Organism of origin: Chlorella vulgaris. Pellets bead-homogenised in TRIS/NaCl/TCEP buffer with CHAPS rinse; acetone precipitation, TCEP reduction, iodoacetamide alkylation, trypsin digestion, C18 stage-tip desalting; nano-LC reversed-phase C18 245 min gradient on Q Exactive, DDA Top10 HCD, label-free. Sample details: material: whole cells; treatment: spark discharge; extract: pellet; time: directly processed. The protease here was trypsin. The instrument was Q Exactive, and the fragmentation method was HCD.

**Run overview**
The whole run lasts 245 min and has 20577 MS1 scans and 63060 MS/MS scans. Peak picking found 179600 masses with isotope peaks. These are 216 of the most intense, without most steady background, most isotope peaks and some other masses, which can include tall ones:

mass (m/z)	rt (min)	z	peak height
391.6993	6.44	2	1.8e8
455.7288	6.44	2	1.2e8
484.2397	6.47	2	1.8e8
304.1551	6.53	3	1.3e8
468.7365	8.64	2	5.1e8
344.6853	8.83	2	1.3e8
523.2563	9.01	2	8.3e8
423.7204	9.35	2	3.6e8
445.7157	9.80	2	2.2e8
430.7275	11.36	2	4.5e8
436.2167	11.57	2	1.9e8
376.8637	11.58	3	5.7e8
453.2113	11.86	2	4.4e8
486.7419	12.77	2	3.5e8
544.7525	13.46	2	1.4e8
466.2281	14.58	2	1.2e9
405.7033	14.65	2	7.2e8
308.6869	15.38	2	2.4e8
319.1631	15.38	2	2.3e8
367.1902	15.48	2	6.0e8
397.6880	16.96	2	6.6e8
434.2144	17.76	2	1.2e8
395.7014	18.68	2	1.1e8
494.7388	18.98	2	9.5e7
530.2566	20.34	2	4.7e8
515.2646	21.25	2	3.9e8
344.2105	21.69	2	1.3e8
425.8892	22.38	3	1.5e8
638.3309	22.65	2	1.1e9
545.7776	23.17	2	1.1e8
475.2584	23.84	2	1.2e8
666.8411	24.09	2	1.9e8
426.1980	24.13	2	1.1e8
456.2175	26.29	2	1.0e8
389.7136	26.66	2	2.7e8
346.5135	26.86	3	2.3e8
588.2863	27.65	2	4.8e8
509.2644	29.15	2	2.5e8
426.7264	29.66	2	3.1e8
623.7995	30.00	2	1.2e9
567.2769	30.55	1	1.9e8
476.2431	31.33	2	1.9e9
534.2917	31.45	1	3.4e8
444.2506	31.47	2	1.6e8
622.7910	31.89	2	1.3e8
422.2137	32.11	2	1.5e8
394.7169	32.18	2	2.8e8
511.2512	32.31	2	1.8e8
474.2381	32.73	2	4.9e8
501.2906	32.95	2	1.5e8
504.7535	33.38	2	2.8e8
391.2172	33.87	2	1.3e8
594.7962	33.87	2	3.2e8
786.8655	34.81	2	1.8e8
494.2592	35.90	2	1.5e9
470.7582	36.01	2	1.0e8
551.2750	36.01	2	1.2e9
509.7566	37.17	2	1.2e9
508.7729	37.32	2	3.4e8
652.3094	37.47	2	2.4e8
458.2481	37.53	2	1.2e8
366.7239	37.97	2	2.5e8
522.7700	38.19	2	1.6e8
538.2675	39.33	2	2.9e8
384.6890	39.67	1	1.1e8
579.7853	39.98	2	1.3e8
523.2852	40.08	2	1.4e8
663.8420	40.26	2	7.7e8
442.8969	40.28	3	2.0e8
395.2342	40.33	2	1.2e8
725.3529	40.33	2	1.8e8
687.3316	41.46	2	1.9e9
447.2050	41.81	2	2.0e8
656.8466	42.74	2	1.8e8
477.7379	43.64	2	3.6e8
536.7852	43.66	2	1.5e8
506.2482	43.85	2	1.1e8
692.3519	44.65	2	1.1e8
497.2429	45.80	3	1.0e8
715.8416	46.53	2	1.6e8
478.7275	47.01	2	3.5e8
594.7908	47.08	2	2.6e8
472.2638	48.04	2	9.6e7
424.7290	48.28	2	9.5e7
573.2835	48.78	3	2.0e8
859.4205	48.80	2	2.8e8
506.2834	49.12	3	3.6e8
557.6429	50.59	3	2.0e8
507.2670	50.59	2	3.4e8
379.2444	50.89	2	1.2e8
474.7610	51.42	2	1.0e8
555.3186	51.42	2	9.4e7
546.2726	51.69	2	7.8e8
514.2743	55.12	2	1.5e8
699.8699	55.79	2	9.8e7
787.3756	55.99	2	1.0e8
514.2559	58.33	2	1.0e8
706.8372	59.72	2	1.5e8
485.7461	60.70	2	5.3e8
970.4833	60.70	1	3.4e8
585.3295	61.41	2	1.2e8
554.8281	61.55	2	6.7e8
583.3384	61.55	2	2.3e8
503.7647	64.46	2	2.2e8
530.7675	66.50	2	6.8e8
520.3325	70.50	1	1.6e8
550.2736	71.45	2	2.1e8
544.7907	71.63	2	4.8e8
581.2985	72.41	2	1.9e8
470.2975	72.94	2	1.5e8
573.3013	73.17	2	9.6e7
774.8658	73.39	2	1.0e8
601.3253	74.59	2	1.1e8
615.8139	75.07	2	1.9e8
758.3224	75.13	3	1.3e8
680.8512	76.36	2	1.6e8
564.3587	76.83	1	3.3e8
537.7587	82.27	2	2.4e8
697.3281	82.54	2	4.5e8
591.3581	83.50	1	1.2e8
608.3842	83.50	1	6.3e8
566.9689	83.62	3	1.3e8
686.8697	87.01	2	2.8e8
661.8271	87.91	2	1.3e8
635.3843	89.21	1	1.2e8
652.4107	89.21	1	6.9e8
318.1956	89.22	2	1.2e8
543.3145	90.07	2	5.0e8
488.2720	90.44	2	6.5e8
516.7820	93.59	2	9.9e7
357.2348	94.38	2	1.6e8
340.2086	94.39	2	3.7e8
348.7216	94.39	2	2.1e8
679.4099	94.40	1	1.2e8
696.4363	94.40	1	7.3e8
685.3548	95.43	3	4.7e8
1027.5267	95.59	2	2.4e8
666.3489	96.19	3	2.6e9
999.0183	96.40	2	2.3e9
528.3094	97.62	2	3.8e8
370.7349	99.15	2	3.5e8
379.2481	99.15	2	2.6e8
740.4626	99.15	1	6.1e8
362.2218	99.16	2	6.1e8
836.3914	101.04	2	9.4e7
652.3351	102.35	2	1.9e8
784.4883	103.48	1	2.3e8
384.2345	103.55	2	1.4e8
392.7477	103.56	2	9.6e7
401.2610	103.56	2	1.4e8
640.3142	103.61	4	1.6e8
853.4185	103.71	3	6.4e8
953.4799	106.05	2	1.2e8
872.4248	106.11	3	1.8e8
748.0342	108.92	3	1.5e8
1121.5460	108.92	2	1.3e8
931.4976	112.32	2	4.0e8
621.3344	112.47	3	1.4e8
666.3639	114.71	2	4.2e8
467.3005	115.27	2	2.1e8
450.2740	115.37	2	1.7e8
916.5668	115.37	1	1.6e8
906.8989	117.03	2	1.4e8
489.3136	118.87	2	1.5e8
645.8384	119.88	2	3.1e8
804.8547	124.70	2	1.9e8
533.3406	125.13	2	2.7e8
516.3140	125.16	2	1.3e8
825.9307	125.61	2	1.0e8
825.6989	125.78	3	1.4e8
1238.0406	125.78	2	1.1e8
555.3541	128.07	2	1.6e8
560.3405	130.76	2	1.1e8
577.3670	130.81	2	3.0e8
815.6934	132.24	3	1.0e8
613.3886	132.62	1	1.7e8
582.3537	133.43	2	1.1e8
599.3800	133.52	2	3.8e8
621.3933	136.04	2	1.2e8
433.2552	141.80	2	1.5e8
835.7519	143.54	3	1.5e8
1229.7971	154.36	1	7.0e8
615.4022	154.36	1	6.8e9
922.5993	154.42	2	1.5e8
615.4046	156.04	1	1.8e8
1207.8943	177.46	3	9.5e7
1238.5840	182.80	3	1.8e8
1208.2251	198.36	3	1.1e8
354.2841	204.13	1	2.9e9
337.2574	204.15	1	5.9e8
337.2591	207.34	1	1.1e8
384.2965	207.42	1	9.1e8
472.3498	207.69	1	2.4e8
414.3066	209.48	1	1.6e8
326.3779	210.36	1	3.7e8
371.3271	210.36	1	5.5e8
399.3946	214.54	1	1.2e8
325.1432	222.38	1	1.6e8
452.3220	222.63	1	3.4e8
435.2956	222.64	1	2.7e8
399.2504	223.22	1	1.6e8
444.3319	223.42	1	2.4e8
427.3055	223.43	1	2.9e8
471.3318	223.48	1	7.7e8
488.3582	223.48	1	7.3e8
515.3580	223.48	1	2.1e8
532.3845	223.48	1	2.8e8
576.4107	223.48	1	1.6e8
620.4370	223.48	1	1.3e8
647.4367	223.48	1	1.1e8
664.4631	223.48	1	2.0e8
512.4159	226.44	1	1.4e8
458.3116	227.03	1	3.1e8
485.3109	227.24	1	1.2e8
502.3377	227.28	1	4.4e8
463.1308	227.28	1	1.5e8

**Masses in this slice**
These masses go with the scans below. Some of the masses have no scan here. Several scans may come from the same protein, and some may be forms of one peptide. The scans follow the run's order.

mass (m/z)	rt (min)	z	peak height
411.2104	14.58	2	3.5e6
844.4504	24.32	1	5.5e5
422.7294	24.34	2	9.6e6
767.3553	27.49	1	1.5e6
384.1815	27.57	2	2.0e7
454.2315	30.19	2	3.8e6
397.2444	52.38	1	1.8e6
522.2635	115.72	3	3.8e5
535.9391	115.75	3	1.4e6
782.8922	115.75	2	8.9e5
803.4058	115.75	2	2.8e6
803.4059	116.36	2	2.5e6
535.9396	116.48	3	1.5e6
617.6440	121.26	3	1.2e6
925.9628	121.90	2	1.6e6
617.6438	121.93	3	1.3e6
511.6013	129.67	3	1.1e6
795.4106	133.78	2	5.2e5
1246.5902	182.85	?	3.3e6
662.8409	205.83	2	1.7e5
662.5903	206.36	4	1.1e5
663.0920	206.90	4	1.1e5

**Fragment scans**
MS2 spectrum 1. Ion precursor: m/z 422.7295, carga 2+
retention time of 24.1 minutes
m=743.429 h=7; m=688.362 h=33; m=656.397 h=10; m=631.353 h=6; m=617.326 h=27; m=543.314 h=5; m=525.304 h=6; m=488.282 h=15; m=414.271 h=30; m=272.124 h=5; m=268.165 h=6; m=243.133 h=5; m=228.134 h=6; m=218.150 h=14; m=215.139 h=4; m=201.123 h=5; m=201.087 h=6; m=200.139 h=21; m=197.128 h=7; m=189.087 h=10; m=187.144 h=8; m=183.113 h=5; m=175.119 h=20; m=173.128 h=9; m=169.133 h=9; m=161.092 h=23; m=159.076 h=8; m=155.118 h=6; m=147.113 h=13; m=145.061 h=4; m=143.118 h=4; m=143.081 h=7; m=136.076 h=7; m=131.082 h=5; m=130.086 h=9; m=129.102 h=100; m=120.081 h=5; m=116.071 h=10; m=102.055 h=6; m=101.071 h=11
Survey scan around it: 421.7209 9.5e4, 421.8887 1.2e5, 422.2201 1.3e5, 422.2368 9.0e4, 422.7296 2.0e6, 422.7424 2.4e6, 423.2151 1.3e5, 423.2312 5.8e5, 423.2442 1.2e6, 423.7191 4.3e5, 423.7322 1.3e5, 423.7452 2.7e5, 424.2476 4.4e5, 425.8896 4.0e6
Identified fragments: 175.119 y1 +R | 488.282 y4 +AIE | 617.326 y5 +E | 688.362 y6 +A | 228.134 b2 +[Carbamidomethyl]-VA | 129.102 a1 | 200.139 a2 | 201.087 int AE | 215.139 int IE-CO | 243.133 int IE | 272.124 int AEA | 102.055 imm(E)
Assignment: [Carbamidomethyl]-VAEAIER
Conf.: 0.85

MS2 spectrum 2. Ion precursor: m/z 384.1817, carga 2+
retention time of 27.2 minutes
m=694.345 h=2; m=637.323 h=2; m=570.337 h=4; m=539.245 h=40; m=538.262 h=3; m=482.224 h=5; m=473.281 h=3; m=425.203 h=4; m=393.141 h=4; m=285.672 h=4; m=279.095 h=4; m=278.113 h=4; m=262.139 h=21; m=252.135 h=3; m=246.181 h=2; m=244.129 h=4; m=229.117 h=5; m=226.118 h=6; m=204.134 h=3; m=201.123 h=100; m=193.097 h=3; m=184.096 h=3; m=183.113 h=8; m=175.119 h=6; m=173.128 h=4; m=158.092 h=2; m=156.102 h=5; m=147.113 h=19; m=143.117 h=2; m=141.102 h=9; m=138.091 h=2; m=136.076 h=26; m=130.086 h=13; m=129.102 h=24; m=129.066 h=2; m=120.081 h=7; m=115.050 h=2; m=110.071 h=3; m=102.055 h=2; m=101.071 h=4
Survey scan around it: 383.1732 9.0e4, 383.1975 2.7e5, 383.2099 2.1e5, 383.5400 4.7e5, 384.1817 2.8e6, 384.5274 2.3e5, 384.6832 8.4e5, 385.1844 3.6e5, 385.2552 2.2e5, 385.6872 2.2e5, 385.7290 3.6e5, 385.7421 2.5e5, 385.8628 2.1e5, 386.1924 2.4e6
Identified fragments: 147.113 y1 +K | 262.139 y2 +D | 425.203 y3 +Y | 482.224 y4 +G | 539.245 y5 +G | 229.117 b2 +DL | 129.102 y1-H2O | 130.086 y1-NH3 | 244.129 y2-H2O | 201.123 a2 | 115.050 int GG | 278.113 int GGY | 279.095 int YD | 393.141 int GGYD | 136.076 imm(Y)
Assignment: DLGGYDK
Conf.: 0.98

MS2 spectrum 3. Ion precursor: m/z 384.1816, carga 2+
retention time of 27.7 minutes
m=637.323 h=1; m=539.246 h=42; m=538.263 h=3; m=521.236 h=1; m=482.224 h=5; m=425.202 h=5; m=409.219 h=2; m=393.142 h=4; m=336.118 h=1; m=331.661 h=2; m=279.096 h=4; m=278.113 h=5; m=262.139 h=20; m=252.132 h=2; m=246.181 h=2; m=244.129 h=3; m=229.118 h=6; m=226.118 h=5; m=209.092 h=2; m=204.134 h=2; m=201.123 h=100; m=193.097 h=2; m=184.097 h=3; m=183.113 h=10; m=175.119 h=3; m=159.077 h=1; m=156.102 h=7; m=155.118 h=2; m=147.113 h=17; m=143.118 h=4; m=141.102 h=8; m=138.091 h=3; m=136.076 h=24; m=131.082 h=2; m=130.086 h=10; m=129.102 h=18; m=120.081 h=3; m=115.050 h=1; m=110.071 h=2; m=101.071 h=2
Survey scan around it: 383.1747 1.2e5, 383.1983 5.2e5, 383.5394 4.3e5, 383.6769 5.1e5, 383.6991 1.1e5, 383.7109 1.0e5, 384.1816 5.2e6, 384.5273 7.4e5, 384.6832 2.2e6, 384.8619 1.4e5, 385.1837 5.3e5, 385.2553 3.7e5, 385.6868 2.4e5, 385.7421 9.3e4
The same precursor as scan 2. Shared peaks include that scan's b2, y1, y2, y3, y4 and y5.
Identified fragments: 147.113 y1 +K | 262.139 y2 +D | 425.202 y3 +Y | 482.224 y4 +G | 539.246 y5 +G | 229.118 b2 +DL | 129.102 y1-H2O | 130.086 y1-NH3 | 244.129 y2-H2O | 521.236 y5-H2O | 201.123 a2 | 115.050 int GG | 278.113 int GGY | 279.096 int YD | 336.118 int GYD | 393.142 int GGYD | 136.076 imm(Y)
Assignment: DLGGYDK
Conf.: 0.99

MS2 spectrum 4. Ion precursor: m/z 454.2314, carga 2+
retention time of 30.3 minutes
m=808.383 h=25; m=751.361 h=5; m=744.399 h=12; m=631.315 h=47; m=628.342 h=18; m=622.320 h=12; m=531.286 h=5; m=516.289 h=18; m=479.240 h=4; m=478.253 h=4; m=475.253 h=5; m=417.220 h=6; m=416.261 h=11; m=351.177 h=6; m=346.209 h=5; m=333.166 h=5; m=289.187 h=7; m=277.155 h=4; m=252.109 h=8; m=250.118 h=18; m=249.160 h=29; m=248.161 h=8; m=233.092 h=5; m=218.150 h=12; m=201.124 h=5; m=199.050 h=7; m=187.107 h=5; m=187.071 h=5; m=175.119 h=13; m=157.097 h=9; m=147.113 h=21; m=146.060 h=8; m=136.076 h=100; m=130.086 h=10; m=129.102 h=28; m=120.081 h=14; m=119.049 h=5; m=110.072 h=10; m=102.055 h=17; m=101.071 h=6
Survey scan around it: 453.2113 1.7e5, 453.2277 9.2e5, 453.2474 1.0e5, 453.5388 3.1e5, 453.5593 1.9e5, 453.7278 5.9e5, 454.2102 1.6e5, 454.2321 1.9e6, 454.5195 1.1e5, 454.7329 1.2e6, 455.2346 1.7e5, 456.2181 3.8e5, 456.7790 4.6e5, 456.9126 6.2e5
Identified fragments: 175.119 y1 +R | 417.220 y3 +QN | 516.289 y4 +V | 631.315 y5 +D | 744.399 y6 +L | 277.155 b2 +YL | 249.160 a2 | 101.071 imm(Q) | 136.076 imm(Y)
Assignment: YLDVQNR
Conf.: 0.45
Not ruled out: YIDVQNR, 0.45

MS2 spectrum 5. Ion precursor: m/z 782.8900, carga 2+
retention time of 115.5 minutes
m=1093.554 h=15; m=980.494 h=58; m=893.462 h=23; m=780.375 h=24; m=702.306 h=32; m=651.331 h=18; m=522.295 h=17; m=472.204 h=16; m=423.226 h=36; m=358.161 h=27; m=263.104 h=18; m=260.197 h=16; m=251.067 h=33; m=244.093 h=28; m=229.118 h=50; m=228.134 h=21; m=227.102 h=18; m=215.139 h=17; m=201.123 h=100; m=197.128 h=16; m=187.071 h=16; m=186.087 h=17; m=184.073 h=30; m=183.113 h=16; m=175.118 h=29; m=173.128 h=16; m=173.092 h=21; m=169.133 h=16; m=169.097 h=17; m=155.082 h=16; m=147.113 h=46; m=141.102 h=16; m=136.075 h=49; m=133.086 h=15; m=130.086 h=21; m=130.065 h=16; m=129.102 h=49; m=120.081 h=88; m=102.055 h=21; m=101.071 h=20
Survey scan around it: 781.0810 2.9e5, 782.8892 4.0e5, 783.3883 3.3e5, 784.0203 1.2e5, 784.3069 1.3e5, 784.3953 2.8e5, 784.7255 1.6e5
Identified fragments: 147.113 y1 +K | 260.197 y2 +L | 423.226 y3 +M[Dioxidation] | 522.295 y4 +V | 651.331 y5 +E | 780.375 y6 +E | 893.462 y7 +I | 980.494 y8 +S | 229.118 b2 +DL | 358.161 b3 +E | 472.204 b4 +N | 129.102 y1-H2O | 130.086 y1-NH3 | 201.123 a2 | 228.134 int NL | 244.093 int EN | 263.104 int VM[Dioxidation] | 102.055 imm(E)
Assignment: DLENLSIEEVM[Dioxidation]LK
Conf.: 0.90

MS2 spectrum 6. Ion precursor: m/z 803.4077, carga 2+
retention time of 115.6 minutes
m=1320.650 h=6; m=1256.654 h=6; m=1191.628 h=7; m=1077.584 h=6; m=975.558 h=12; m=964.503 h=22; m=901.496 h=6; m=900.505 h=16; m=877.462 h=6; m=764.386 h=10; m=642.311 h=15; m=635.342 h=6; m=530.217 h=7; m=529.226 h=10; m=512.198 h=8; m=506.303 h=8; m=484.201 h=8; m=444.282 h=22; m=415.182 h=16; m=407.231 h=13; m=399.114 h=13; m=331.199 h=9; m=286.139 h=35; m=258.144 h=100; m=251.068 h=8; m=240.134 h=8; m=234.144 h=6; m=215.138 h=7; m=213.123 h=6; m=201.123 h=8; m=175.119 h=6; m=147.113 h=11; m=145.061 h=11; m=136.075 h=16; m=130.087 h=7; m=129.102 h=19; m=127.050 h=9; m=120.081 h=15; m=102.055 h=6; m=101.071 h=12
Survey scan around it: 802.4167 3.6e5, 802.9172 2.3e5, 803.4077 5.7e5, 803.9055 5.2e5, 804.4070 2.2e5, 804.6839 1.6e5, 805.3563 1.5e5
Identified fragments: 147.113 y1 +K | 407.231 y3 +M[Oxidation]L | 506.303 y4 +V | 635.342 y5 +E | 764.386 y6 +E | 877.462 y7 +I | 964.503 y8 +S | 1077.584 y9 +L | 1191.628 y10 +N | 286.139 b2 +[Carbamidomethyl]-DL | 415.182 b3 +E | 529.226 b4 +N | 642.311 b5 +L | 129.102 y1-H2O | 130.087 y1-NH3 | 900.505 y8-CH4SO | 512.198 b4-NH3 | 145.061 a1 | 258.144 a2 | 201.123 int LS | 102.055 imm(E)
Assignment: [Carbamidomethyl]-DLENLSIEEVM[Oxidation]LK
Conf.: 0.60
Not ruled out: D[Carbamidomethyl]LENLSIEEVM[Oxidation]LK, 0.10

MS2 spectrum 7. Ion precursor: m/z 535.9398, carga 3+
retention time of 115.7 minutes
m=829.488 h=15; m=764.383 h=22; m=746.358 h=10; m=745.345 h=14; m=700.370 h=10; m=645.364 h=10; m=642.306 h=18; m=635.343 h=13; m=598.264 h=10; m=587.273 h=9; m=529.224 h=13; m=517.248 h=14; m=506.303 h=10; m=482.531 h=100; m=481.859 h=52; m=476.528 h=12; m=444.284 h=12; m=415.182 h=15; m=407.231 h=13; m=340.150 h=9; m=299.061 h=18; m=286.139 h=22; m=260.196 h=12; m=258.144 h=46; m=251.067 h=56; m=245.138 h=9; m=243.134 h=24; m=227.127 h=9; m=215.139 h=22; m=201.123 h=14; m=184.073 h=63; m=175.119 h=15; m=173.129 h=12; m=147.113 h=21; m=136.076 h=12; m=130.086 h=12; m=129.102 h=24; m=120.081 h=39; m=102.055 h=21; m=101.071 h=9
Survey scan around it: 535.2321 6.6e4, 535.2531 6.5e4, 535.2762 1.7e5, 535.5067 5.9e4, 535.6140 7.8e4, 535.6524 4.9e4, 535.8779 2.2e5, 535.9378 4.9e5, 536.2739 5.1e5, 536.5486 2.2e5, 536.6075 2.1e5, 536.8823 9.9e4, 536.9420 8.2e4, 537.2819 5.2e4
Identified fragments: 147.113 y1 +K | 260.196 y2 +L | 407.231 y3 +M[Oxidation] | 506.303 y4 +V | 635.343 y5 +E | 764.383 y6 +E | 286.139 b2 +[Carbamidomethyl]-DL | 415.182 b3 +E | 529.224 b4 +N | 642.306 b5 +L | 129.102 y1-H2O | 130.086 y1-NH3 | 245.138 y4-NH3^2+ | 258.144 a2 | 102.055 imm(E)
Assignment: [Carbamidomethyl]-DLENLSIEEVM[Oxidation]LK
Conf.: 0.65
Not ruled out: D[Carbamidomethyl]LENLSIEEVM[Oxidation]LK, 0.05

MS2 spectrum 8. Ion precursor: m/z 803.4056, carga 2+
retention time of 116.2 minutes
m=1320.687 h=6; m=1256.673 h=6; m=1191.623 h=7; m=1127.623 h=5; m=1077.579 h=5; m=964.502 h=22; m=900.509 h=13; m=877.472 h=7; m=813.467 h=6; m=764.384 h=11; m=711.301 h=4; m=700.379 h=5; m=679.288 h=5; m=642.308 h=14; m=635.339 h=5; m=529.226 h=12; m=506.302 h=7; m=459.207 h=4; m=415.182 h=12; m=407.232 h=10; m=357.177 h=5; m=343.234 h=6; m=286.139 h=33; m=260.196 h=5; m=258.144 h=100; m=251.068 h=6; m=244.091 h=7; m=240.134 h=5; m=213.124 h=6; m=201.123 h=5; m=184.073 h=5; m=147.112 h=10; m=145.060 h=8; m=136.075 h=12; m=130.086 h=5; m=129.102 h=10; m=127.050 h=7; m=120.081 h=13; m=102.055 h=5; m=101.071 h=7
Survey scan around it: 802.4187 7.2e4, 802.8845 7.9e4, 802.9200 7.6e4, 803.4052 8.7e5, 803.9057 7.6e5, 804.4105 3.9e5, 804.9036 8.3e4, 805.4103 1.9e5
Identified fragments: 147.112 y1 +K | 260.196 y2 +L | 407.232 y3 +M[Oxidation] | 506.302 y4 +V | 635.339 y5 +E | 764.384 y6 +E | 877.472 y7 +I | 964.502 y8 +S | 1077.579 y9 +L | 1191.623 y10 +N | 286.139 b2 +[Carbamidomethyl]-DL | 415.182 b3 +E | 529.226 b4 +N | 642.308 b5 +L | 129.102 y1-H2O | 130.086 y1-NH3 | 343.234 y3-CH4SO | 813.467 y7-CH4SO | 1127.623 y10-CH4SO | 1256.673 y11-CH4SO | 145.060 a1 | 258.144 a2 | 201.123 int LS | 244.091 int EN | 357.177 int LEN | 459.207 int SIEE | 102.055 imm(E)
Assignment: [Carbamidomethyl]-DLENLSIEEVM[Oxidation]LK
Conf.: 0.70

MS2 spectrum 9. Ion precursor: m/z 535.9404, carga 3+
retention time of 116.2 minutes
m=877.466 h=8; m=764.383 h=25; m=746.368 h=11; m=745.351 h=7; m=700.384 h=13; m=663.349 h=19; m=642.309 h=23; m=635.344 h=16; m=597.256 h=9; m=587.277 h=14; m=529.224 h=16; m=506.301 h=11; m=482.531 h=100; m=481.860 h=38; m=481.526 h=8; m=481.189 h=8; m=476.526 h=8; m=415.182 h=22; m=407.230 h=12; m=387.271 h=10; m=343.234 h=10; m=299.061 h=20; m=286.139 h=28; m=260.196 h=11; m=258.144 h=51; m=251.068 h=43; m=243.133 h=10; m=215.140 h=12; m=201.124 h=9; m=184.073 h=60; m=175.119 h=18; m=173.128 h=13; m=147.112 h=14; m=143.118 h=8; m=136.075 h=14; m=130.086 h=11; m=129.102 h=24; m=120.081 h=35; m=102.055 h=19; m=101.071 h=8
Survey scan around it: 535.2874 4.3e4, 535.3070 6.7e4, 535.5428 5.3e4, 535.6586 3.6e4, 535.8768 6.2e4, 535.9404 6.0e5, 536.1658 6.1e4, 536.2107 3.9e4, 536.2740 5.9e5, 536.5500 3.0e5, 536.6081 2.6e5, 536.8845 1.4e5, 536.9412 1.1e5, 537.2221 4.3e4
Identified fragments: 147.112 y1 +K | 260.196 y2 +L | 407.230 y3 +M[Oxidation] | 506.301 y4 +V | 635.344 y5 +E | 764.383 y6 +E | 877.466 y7 +I | 286.139 b2 +[Carbamidomethyl]-DL | 415.182 b3 +E | 529.224 b4 +N | 642.309 b5 +L | 129.102 y1-H2O | 130.086 y1-NH3 | 343.234 y3-CH4SO | 700.384 y6-CH4SO | 746.368 y6-H2O | 258.144 a2 | 102.055 imm(E)
Assignment: [Carbamidomethyl]-DLENLSIEEVM[Oxidation]LK
Conf.: 0.70

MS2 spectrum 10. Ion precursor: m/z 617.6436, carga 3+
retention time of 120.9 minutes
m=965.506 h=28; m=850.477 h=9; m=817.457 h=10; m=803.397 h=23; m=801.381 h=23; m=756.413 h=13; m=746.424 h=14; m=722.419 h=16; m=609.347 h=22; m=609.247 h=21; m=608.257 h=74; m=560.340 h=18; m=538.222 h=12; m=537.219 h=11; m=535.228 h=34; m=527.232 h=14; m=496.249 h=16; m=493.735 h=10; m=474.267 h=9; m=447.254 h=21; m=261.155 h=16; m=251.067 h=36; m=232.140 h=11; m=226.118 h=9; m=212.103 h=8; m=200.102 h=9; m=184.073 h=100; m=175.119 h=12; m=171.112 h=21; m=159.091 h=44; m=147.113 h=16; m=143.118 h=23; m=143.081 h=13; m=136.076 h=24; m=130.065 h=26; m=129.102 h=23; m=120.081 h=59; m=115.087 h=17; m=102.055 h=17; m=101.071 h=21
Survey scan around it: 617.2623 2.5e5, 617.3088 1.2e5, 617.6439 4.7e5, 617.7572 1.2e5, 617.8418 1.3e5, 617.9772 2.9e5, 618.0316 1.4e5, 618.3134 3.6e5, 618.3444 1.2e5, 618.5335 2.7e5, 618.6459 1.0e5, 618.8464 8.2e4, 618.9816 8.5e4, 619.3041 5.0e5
Identified fragments: 147.113 y1 +K | 261.155 y2 +N | 447.254 y4 +SV | 560.340 y5 +L | 746.424 y6 +W | 817.457 y7 +A | 143.081 b2 +AA | 200.102 b3 +G | 129.102 y1-H2O | 115.087 a2 | 101.071 imm(Q) | 120.081 imm(F) | 159.091 imm(W)
Assignment: AAGATQFGSGWAWLSVNK
Conf.: 0.90

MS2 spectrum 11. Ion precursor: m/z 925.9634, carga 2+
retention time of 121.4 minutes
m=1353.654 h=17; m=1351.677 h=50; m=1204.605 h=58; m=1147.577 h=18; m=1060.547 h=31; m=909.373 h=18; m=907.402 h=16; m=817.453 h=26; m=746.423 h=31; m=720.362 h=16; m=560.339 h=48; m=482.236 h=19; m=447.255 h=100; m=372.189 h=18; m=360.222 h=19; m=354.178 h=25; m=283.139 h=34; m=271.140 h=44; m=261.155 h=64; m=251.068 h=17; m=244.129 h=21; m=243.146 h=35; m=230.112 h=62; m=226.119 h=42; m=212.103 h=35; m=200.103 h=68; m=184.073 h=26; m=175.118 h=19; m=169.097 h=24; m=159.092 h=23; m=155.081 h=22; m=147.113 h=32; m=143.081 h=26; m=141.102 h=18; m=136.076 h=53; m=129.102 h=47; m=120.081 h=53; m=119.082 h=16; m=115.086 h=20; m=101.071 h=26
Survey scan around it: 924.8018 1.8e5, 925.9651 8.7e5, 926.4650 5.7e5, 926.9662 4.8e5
Same neutral mass as scan 10, at another charge and at about the same time. The peaks in common include that scan's b2, b3, y1, y2, y4, y5, y6 and y7.
Identified fragments: 147.113 y1 +K | 261.155 y2 +N | 360.222 y3 +V | 447.255 y4 +S | 560.339 y5 +L | 746.423 y6 +W | 817.453 y7 +A | 1060.547 y9 +GW | 1147.577 y10 +S | 1204.605 y11 +G | 1351.677 y12 +F | 143.081 b2 +AA | 200.103 b3 +G | 271.140 b4 +A | 372.189 b5 +T | 129.102 y1-H2O | 243.146 y2-H2O | 244.129 y2-NH3 | 354.178 b5-H2O | 482.236 b6-H2O | 115.086 a2 | 212.103 int TQ-H2O | 230.112 int TQ | 101.071 imm(Q) | 120.081 imm(F) | 159.092 imm(W)
Assignment: AAGATQFGSGWAWLSVNK
Conf.: 0.99

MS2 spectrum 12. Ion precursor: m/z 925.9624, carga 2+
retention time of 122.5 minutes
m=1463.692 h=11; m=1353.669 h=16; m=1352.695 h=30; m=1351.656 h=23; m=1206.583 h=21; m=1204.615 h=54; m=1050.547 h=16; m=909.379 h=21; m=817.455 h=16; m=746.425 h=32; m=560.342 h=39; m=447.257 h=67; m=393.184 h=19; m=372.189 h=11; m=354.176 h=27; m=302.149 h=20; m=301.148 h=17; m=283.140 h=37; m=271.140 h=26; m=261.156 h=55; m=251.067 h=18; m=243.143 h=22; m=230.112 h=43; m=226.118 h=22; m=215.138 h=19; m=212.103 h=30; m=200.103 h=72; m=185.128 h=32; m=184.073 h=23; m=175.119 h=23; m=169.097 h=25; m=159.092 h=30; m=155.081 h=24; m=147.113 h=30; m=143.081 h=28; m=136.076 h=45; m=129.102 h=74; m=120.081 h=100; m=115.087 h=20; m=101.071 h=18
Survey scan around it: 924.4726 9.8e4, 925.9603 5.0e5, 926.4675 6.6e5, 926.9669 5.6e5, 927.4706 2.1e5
Same neutral mass as scan 10, in a different charge state, but 2 min later. Recurring here: scan 10's b2, b3, y1, y2, y4, y5, y6 and y7.
Identified fragments: 147.113 y1 +K | 261.156 y2 +N | 447.257 y4 +SV | 560.342 y5 +L | 746.425 y6 +W | 817.455 y7 +A | 1204.615 y11 | 143.081 b2 +AA | 200.103 b3 +G | 271.140 b4 +A | 372.189 b5 +T | 129.102 y1-H2O | 243.143 y2-H2O | 354.176 b5-H2O | 115.087 a2 | 212.103 int TQ-H2O | 230.112 int TQ | 283.140 int ATQ-H2O | 301.148 int ATQ | 101.071 imm(Q) | 120.081 imm(F) | 159.092 imm(W)
Assignment: AAGATQFGSGWAWLSVNK
Conf.: 0.99

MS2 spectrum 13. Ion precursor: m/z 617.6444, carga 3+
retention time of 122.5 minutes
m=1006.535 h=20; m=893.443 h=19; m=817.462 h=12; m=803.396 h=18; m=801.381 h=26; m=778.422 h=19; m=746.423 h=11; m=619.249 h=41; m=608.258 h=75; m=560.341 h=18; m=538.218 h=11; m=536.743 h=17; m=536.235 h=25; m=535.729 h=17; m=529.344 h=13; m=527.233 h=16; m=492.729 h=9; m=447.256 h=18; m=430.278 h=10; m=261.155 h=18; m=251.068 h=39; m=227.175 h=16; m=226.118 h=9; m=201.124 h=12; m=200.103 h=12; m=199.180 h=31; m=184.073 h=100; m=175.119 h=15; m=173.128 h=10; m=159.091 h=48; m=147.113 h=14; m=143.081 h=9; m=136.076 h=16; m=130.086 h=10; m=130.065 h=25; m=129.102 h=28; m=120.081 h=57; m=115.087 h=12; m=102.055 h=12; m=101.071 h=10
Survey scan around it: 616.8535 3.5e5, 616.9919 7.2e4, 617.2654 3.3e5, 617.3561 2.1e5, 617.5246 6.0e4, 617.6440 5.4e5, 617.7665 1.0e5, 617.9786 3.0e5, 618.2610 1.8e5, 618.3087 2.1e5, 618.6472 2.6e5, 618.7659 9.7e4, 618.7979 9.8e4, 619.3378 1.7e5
Same neutral mass as scan 11, at another charge. Recurring here: that scan's b2, b3, y1, y2, y4, y5, y6 and y7.
Identified fragments: 147.113 y1 +K | 261.155 y2 +N | 447.256 y4 +SV | 560.341 y5 +L | 746.423 y6 +W | 817.462 y7 +A | 143.081 b2 +AA | 200.103 b3 +G | 129.102 y1-H2O | 130.086 y1-NH3 | 115.087 a2 | 101.071 imm(Q) | 120.081 imm(F) | 159.091 imm(W)
Assignment: AAGATQFGSGWAWLSVNK
Conf.: 0.90

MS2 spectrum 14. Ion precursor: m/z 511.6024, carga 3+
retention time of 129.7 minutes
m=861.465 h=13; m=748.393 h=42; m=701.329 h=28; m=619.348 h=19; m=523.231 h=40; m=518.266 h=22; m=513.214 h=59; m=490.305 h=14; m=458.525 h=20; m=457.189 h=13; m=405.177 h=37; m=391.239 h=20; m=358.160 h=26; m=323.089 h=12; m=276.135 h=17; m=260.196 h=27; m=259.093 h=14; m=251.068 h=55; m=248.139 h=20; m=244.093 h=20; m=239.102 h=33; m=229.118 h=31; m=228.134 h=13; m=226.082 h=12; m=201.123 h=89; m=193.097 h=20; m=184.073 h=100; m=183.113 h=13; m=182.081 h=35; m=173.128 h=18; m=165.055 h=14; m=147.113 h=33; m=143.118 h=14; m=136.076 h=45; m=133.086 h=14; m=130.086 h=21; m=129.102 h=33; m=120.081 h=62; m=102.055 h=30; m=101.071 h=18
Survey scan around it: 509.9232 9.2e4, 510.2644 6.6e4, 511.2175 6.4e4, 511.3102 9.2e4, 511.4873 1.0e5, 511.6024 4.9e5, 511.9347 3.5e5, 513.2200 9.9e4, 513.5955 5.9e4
Compared with scan 5, the neutral mass is about 31.98 Da lighter. Shared peaks include that scan's b2, b3, y1 and y2. Shifted by that mass: that scan's y3 to 391.239, y4 to 490.305, y5 to 619.348, y6 to 748.393.
Identified fragments: 147.113 y1 +K | 260.196 y2 +L | 391.239 y3 +M | 490.305 y4 +V | 619.348 y5 +E | 748.393 y6 +E | 229.118 b2 +DL | 358.160 b3 +E | 129.102 y1-H2O | 130.086 y1-NH3 | 201.123 a2 | 102.055 imm(E)
Assignment: DLENLSIEEVMLK
Conf.: 0.99

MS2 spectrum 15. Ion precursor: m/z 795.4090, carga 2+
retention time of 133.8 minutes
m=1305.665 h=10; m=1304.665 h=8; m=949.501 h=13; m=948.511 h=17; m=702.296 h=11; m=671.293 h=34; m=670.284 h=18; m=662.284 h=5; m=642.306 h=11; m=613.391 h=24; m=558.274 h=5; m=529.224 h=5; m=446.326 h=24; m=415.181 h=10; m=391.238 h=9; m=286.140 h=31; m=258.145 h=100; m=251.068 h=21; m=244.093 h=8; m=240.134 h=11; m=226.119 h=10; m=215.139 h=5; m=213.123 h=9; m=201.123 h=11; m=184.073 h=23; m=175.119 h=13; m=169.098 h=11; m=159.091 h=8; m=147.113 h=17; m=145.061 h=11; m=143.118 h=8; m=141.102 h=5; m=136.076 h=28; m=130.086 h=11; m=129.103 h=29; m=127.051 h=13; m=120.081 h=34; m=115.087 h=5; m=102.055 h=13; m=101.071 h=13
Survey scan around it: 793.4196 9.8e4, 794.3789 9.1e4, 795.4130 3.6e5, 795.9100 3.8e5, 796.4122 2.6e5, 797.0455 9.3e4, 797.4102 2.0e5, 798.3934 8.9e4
Relative to scan 14, the neutral mass is about 57.02 Da heavier. The peaks in common include that scan's y1 and y3. Shifted by that mass: that scan's b2 to 286.140, b3 to 415.181.
Identified fragments: 147.113 y1 +K | 391.238 y3 +ML | 948.511 y8 | 1304.665 y11 +ENL | 286.140 b2 +[Carbamidomethyl]-DL | 415.181 b3 +E | 529.224 b4 +N | 642.306 b5 +L | 129.103 y1-H2O | 130.086 y1-NH3 | 145.061 a1 | 258.145 a2 | 102.055 imm(E) | 1305.665 y11 isotope
Assignment: [Carbamidomethyl]-DLENLSIEEVMLK
Conf.: 0.60
Not ruled out: D[Carbamidomethyl]LENLSIEEVMLK, 0.10

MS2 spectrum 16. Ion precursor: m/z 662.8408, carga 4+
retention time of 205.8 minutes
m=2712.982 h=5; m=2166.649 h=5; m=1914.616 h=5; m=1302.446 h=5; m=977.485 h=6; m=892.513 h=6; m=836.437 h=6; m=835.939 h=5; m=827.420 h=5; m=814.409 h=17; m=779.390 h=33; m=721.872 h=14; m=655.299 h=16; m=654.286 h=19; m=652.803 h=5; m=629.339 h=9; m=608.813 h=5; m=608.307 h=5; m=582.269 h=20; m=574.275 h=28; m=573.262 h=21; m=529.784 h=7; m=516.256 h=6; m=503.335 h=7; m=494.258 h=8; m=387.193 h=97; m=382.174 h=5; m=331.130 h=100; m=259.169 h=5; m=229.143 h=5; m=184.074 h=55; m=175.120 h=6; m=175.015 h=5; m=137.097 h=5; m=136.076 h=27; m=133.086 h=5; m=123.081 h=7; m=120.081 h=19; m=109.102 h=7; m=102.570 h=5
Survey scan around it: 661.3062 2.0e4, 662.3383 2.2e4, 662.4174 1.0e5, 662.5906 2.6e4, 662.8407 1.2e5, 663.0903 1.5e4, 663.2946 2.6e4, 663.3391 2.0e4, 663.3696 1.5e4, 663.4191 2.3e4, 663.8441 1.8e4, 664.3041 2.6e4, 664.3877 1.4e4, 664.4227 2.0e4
Identified fragments: 175.120 y1 +R | 494.258 y7^2+ | 608.307 y9^2+ +ID | 721.872 y11^2+ +NL | 779.390 y12^2+ +D | 835.939 y13^2+ +I | 516.256 b4 | 629.339 b5 +I | 814.409 b7 +AN | 977.485 b8 +Y | 827.420 y13-NH3^2+ | 120.081 imm(F) | 136.076 imm(Y) | 608.813 y9^2+ isotope | 836.437 y13^2+ isotope
Assignment: RPDFIANYIDNLIDWNRVEQR selected as M+1
Conf.: 0.90

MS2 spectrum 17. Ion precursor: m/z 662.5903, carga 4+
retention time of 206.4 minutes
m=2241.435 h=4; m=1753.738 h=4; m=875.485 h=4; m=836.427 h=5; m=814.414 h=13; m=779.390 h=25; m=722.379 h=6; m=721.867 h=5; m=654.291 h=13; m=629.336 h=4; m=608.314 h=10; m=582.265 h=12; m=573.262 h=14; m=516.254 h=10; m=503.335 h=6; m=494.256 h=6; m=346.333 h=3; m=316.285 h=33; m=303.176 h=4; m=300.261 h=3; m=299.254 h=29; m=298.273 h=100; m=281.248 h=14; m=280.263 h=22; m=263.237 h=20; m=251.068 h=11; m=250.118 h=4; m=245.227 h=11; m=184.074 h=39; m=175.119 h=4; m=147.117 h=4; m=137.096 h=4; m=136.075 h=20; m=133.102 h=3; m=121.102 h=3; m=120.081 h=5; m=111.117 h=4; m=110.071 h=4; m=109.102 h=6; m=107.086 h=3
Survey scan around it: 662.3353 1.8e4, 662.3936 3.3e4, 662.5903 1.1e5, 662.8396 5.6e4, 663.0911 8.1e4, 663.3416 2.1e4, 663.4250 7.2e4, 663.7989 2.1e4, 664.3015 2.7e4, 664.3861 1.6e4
Identified fragments: 175.119 y1 +R | 303.176 y2 +Q | 494.256 y7^2+ | 608.314 y9^2+ +ID | 721.867 y11^2+ +NL | 779.390 y12^2+ +D | 516.254 b4 | 629.336 b5 +I | 814.414 b7 +AN | 250.118 b4-NH3^2+ | 120.081 imm(F) | 136.075 imm(Y)
Assignment: RPDFIANYIDNLIDWNRVEQR
Conf.: 0.90

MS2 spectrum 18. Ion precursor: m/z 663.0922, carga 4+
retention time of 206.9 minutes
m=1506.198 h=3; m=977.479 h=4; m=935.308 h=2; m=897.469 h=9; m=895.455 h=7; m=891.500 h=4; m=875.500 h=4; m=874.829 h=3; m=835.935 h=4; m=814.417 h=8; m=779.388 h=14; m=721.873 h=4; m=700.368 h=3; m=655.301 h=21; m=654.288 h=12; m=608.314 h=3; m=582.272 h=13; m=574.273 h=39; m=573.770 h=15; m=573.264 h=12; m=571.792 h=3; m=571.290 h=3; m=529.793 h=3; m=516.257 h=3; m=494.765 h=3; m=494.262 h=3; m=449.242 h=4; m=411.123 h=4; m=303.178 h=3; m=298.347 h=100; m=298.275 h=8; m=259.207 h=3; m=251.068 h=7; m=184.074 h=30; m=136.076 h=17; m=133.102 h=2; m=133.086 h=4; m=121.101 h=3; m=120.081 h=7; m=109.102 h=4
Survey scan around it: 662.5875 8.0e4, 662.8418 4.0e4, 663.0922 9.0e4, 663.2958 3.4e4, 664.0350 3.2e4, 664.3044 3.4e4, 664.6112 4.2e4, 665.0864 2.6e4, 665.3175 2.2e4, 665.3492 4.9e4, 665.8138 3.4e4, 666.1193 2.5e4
Identified fragments: 303.178 y2 +QR | 494.262 y7^2+ | 608.314 y9^2+ +ID | 721.873 y11^2+ +NL | 779.388 y12^2+ +D | 835.935 y13^2+ +I | 516.257 b4 | 700.368 b6 +IA | 814.417 b7 +N | 977.479 b8 +Y | 120.081 imm(F) | 136.076 imm(Y) | 494.765 y7^2+ isotope
Assignment: RPDFIANYIDNLIDWNRVEQR selected as M+2
Conf.: 0.90

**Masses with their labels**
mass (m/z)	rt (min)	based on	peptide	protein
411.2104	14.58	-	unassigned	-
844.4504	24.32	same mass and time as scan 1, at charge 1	[Carbamidomethyl]-VAEAIER	Superoxide dismutase (A0A9D4YZ89)
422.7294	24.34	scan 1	[Carbamidomethyl]-VAEAIER	Superoxide dismutase (A0A9D4YZ89)
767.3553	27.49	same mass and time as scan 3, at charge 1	DLGGYDK	Superoxide dismutase (A0A9D4YZ89)
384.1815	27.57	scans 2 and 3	DLGGYDK	Superoxide dismutase (A0A9D4YZ89)
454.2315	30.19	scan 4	YLDVQNR (I or L uncertain)	Superoxide dismutase (A0A9D4YZ89)
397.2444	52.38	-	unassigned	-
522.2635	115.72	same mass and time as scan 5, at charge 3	DLENLSIEEVM[Dioxidation]LK	Superoxide dismutase (A0A9D4YZ89)
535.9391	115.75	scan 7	[Carbamidomethyl]-DLENLSIEEVM[Oxidation]LK (uncertain)	Superoxide dismutase (A0A9D4YZ89), if the peptide is right
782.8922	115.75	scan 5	DLENLSIEEVM[Dioxidation]LK	Superoxide dismutase (A0A9D4YZ89)
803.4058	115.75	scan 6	[Carbamidomethyl]-DLENLSIEEVM[Oxidation]LK (uncertain)	Superoxide dismutase (A0A9D4YZ89), if the peptide is right
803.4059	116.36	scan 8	[Carbamidomethyl]-DLENLSIEEVM[Oxidation]LK (uncertain)	Superoxide dismutase (A0A9D4YZ89), if the peptide is right
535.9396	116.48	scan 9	[Carbamidomethyl]-DLENLSIEEVM[Oxidation]LK (uncertain)	Superoxide dismutase (A0A9D4YZ89), if the peptide is right
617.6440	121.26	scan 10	AAGATQFGSGWAWLSVNK	Superoxide dismutase (A0A9D4YZ89)
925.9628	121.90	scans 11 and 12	AAGATQFGSGWAWLSVNK	Superoxide dismutase (A0A9D4YZ89)
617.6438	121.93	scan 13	AAGATQFGSGWAWLSVNK	Superoxide dismutase (A0A9D4YZ89)
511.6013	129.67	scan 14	DLENLSIEEVMLK	Superoxide dismutase (A0A9D4YZ89)
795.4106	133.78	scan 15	[Carbamidomethyl]-DLENLSIEEVMLK (uncertain)	Superoxide dismutase (A0A9D4YZ89), if the peptide is right
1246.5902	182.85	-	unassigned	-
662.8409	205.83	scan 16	RPDFIANYIDNLIDWNRVEQR selected as M+1	Superoxide dismutase (A0A9D4YZ89)
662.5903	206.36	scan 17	RPDFIANYIDNLIDWNRVEQR	Superoxide dismutase (A0A9D4YZ89)
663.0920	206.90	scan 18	RPDFIANYIDNLIDWNRVEQR selected as M+2	Superoxide dismutase (A0A9D4YZ89)

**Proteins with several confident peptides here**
- Scans 1, 2, 3, 4, 5, 10, 11, 12, 13, 14, 16, 17 and 18: 6 peptides of Superoxide dismutase (D9Q98_003245, A0A9D4YZ89). These scans cover residues 79-91, 130-143, 150-167 and 201-228 of its 234 residues. Scans 6, 7, 8, 9 and 15 may belong here too.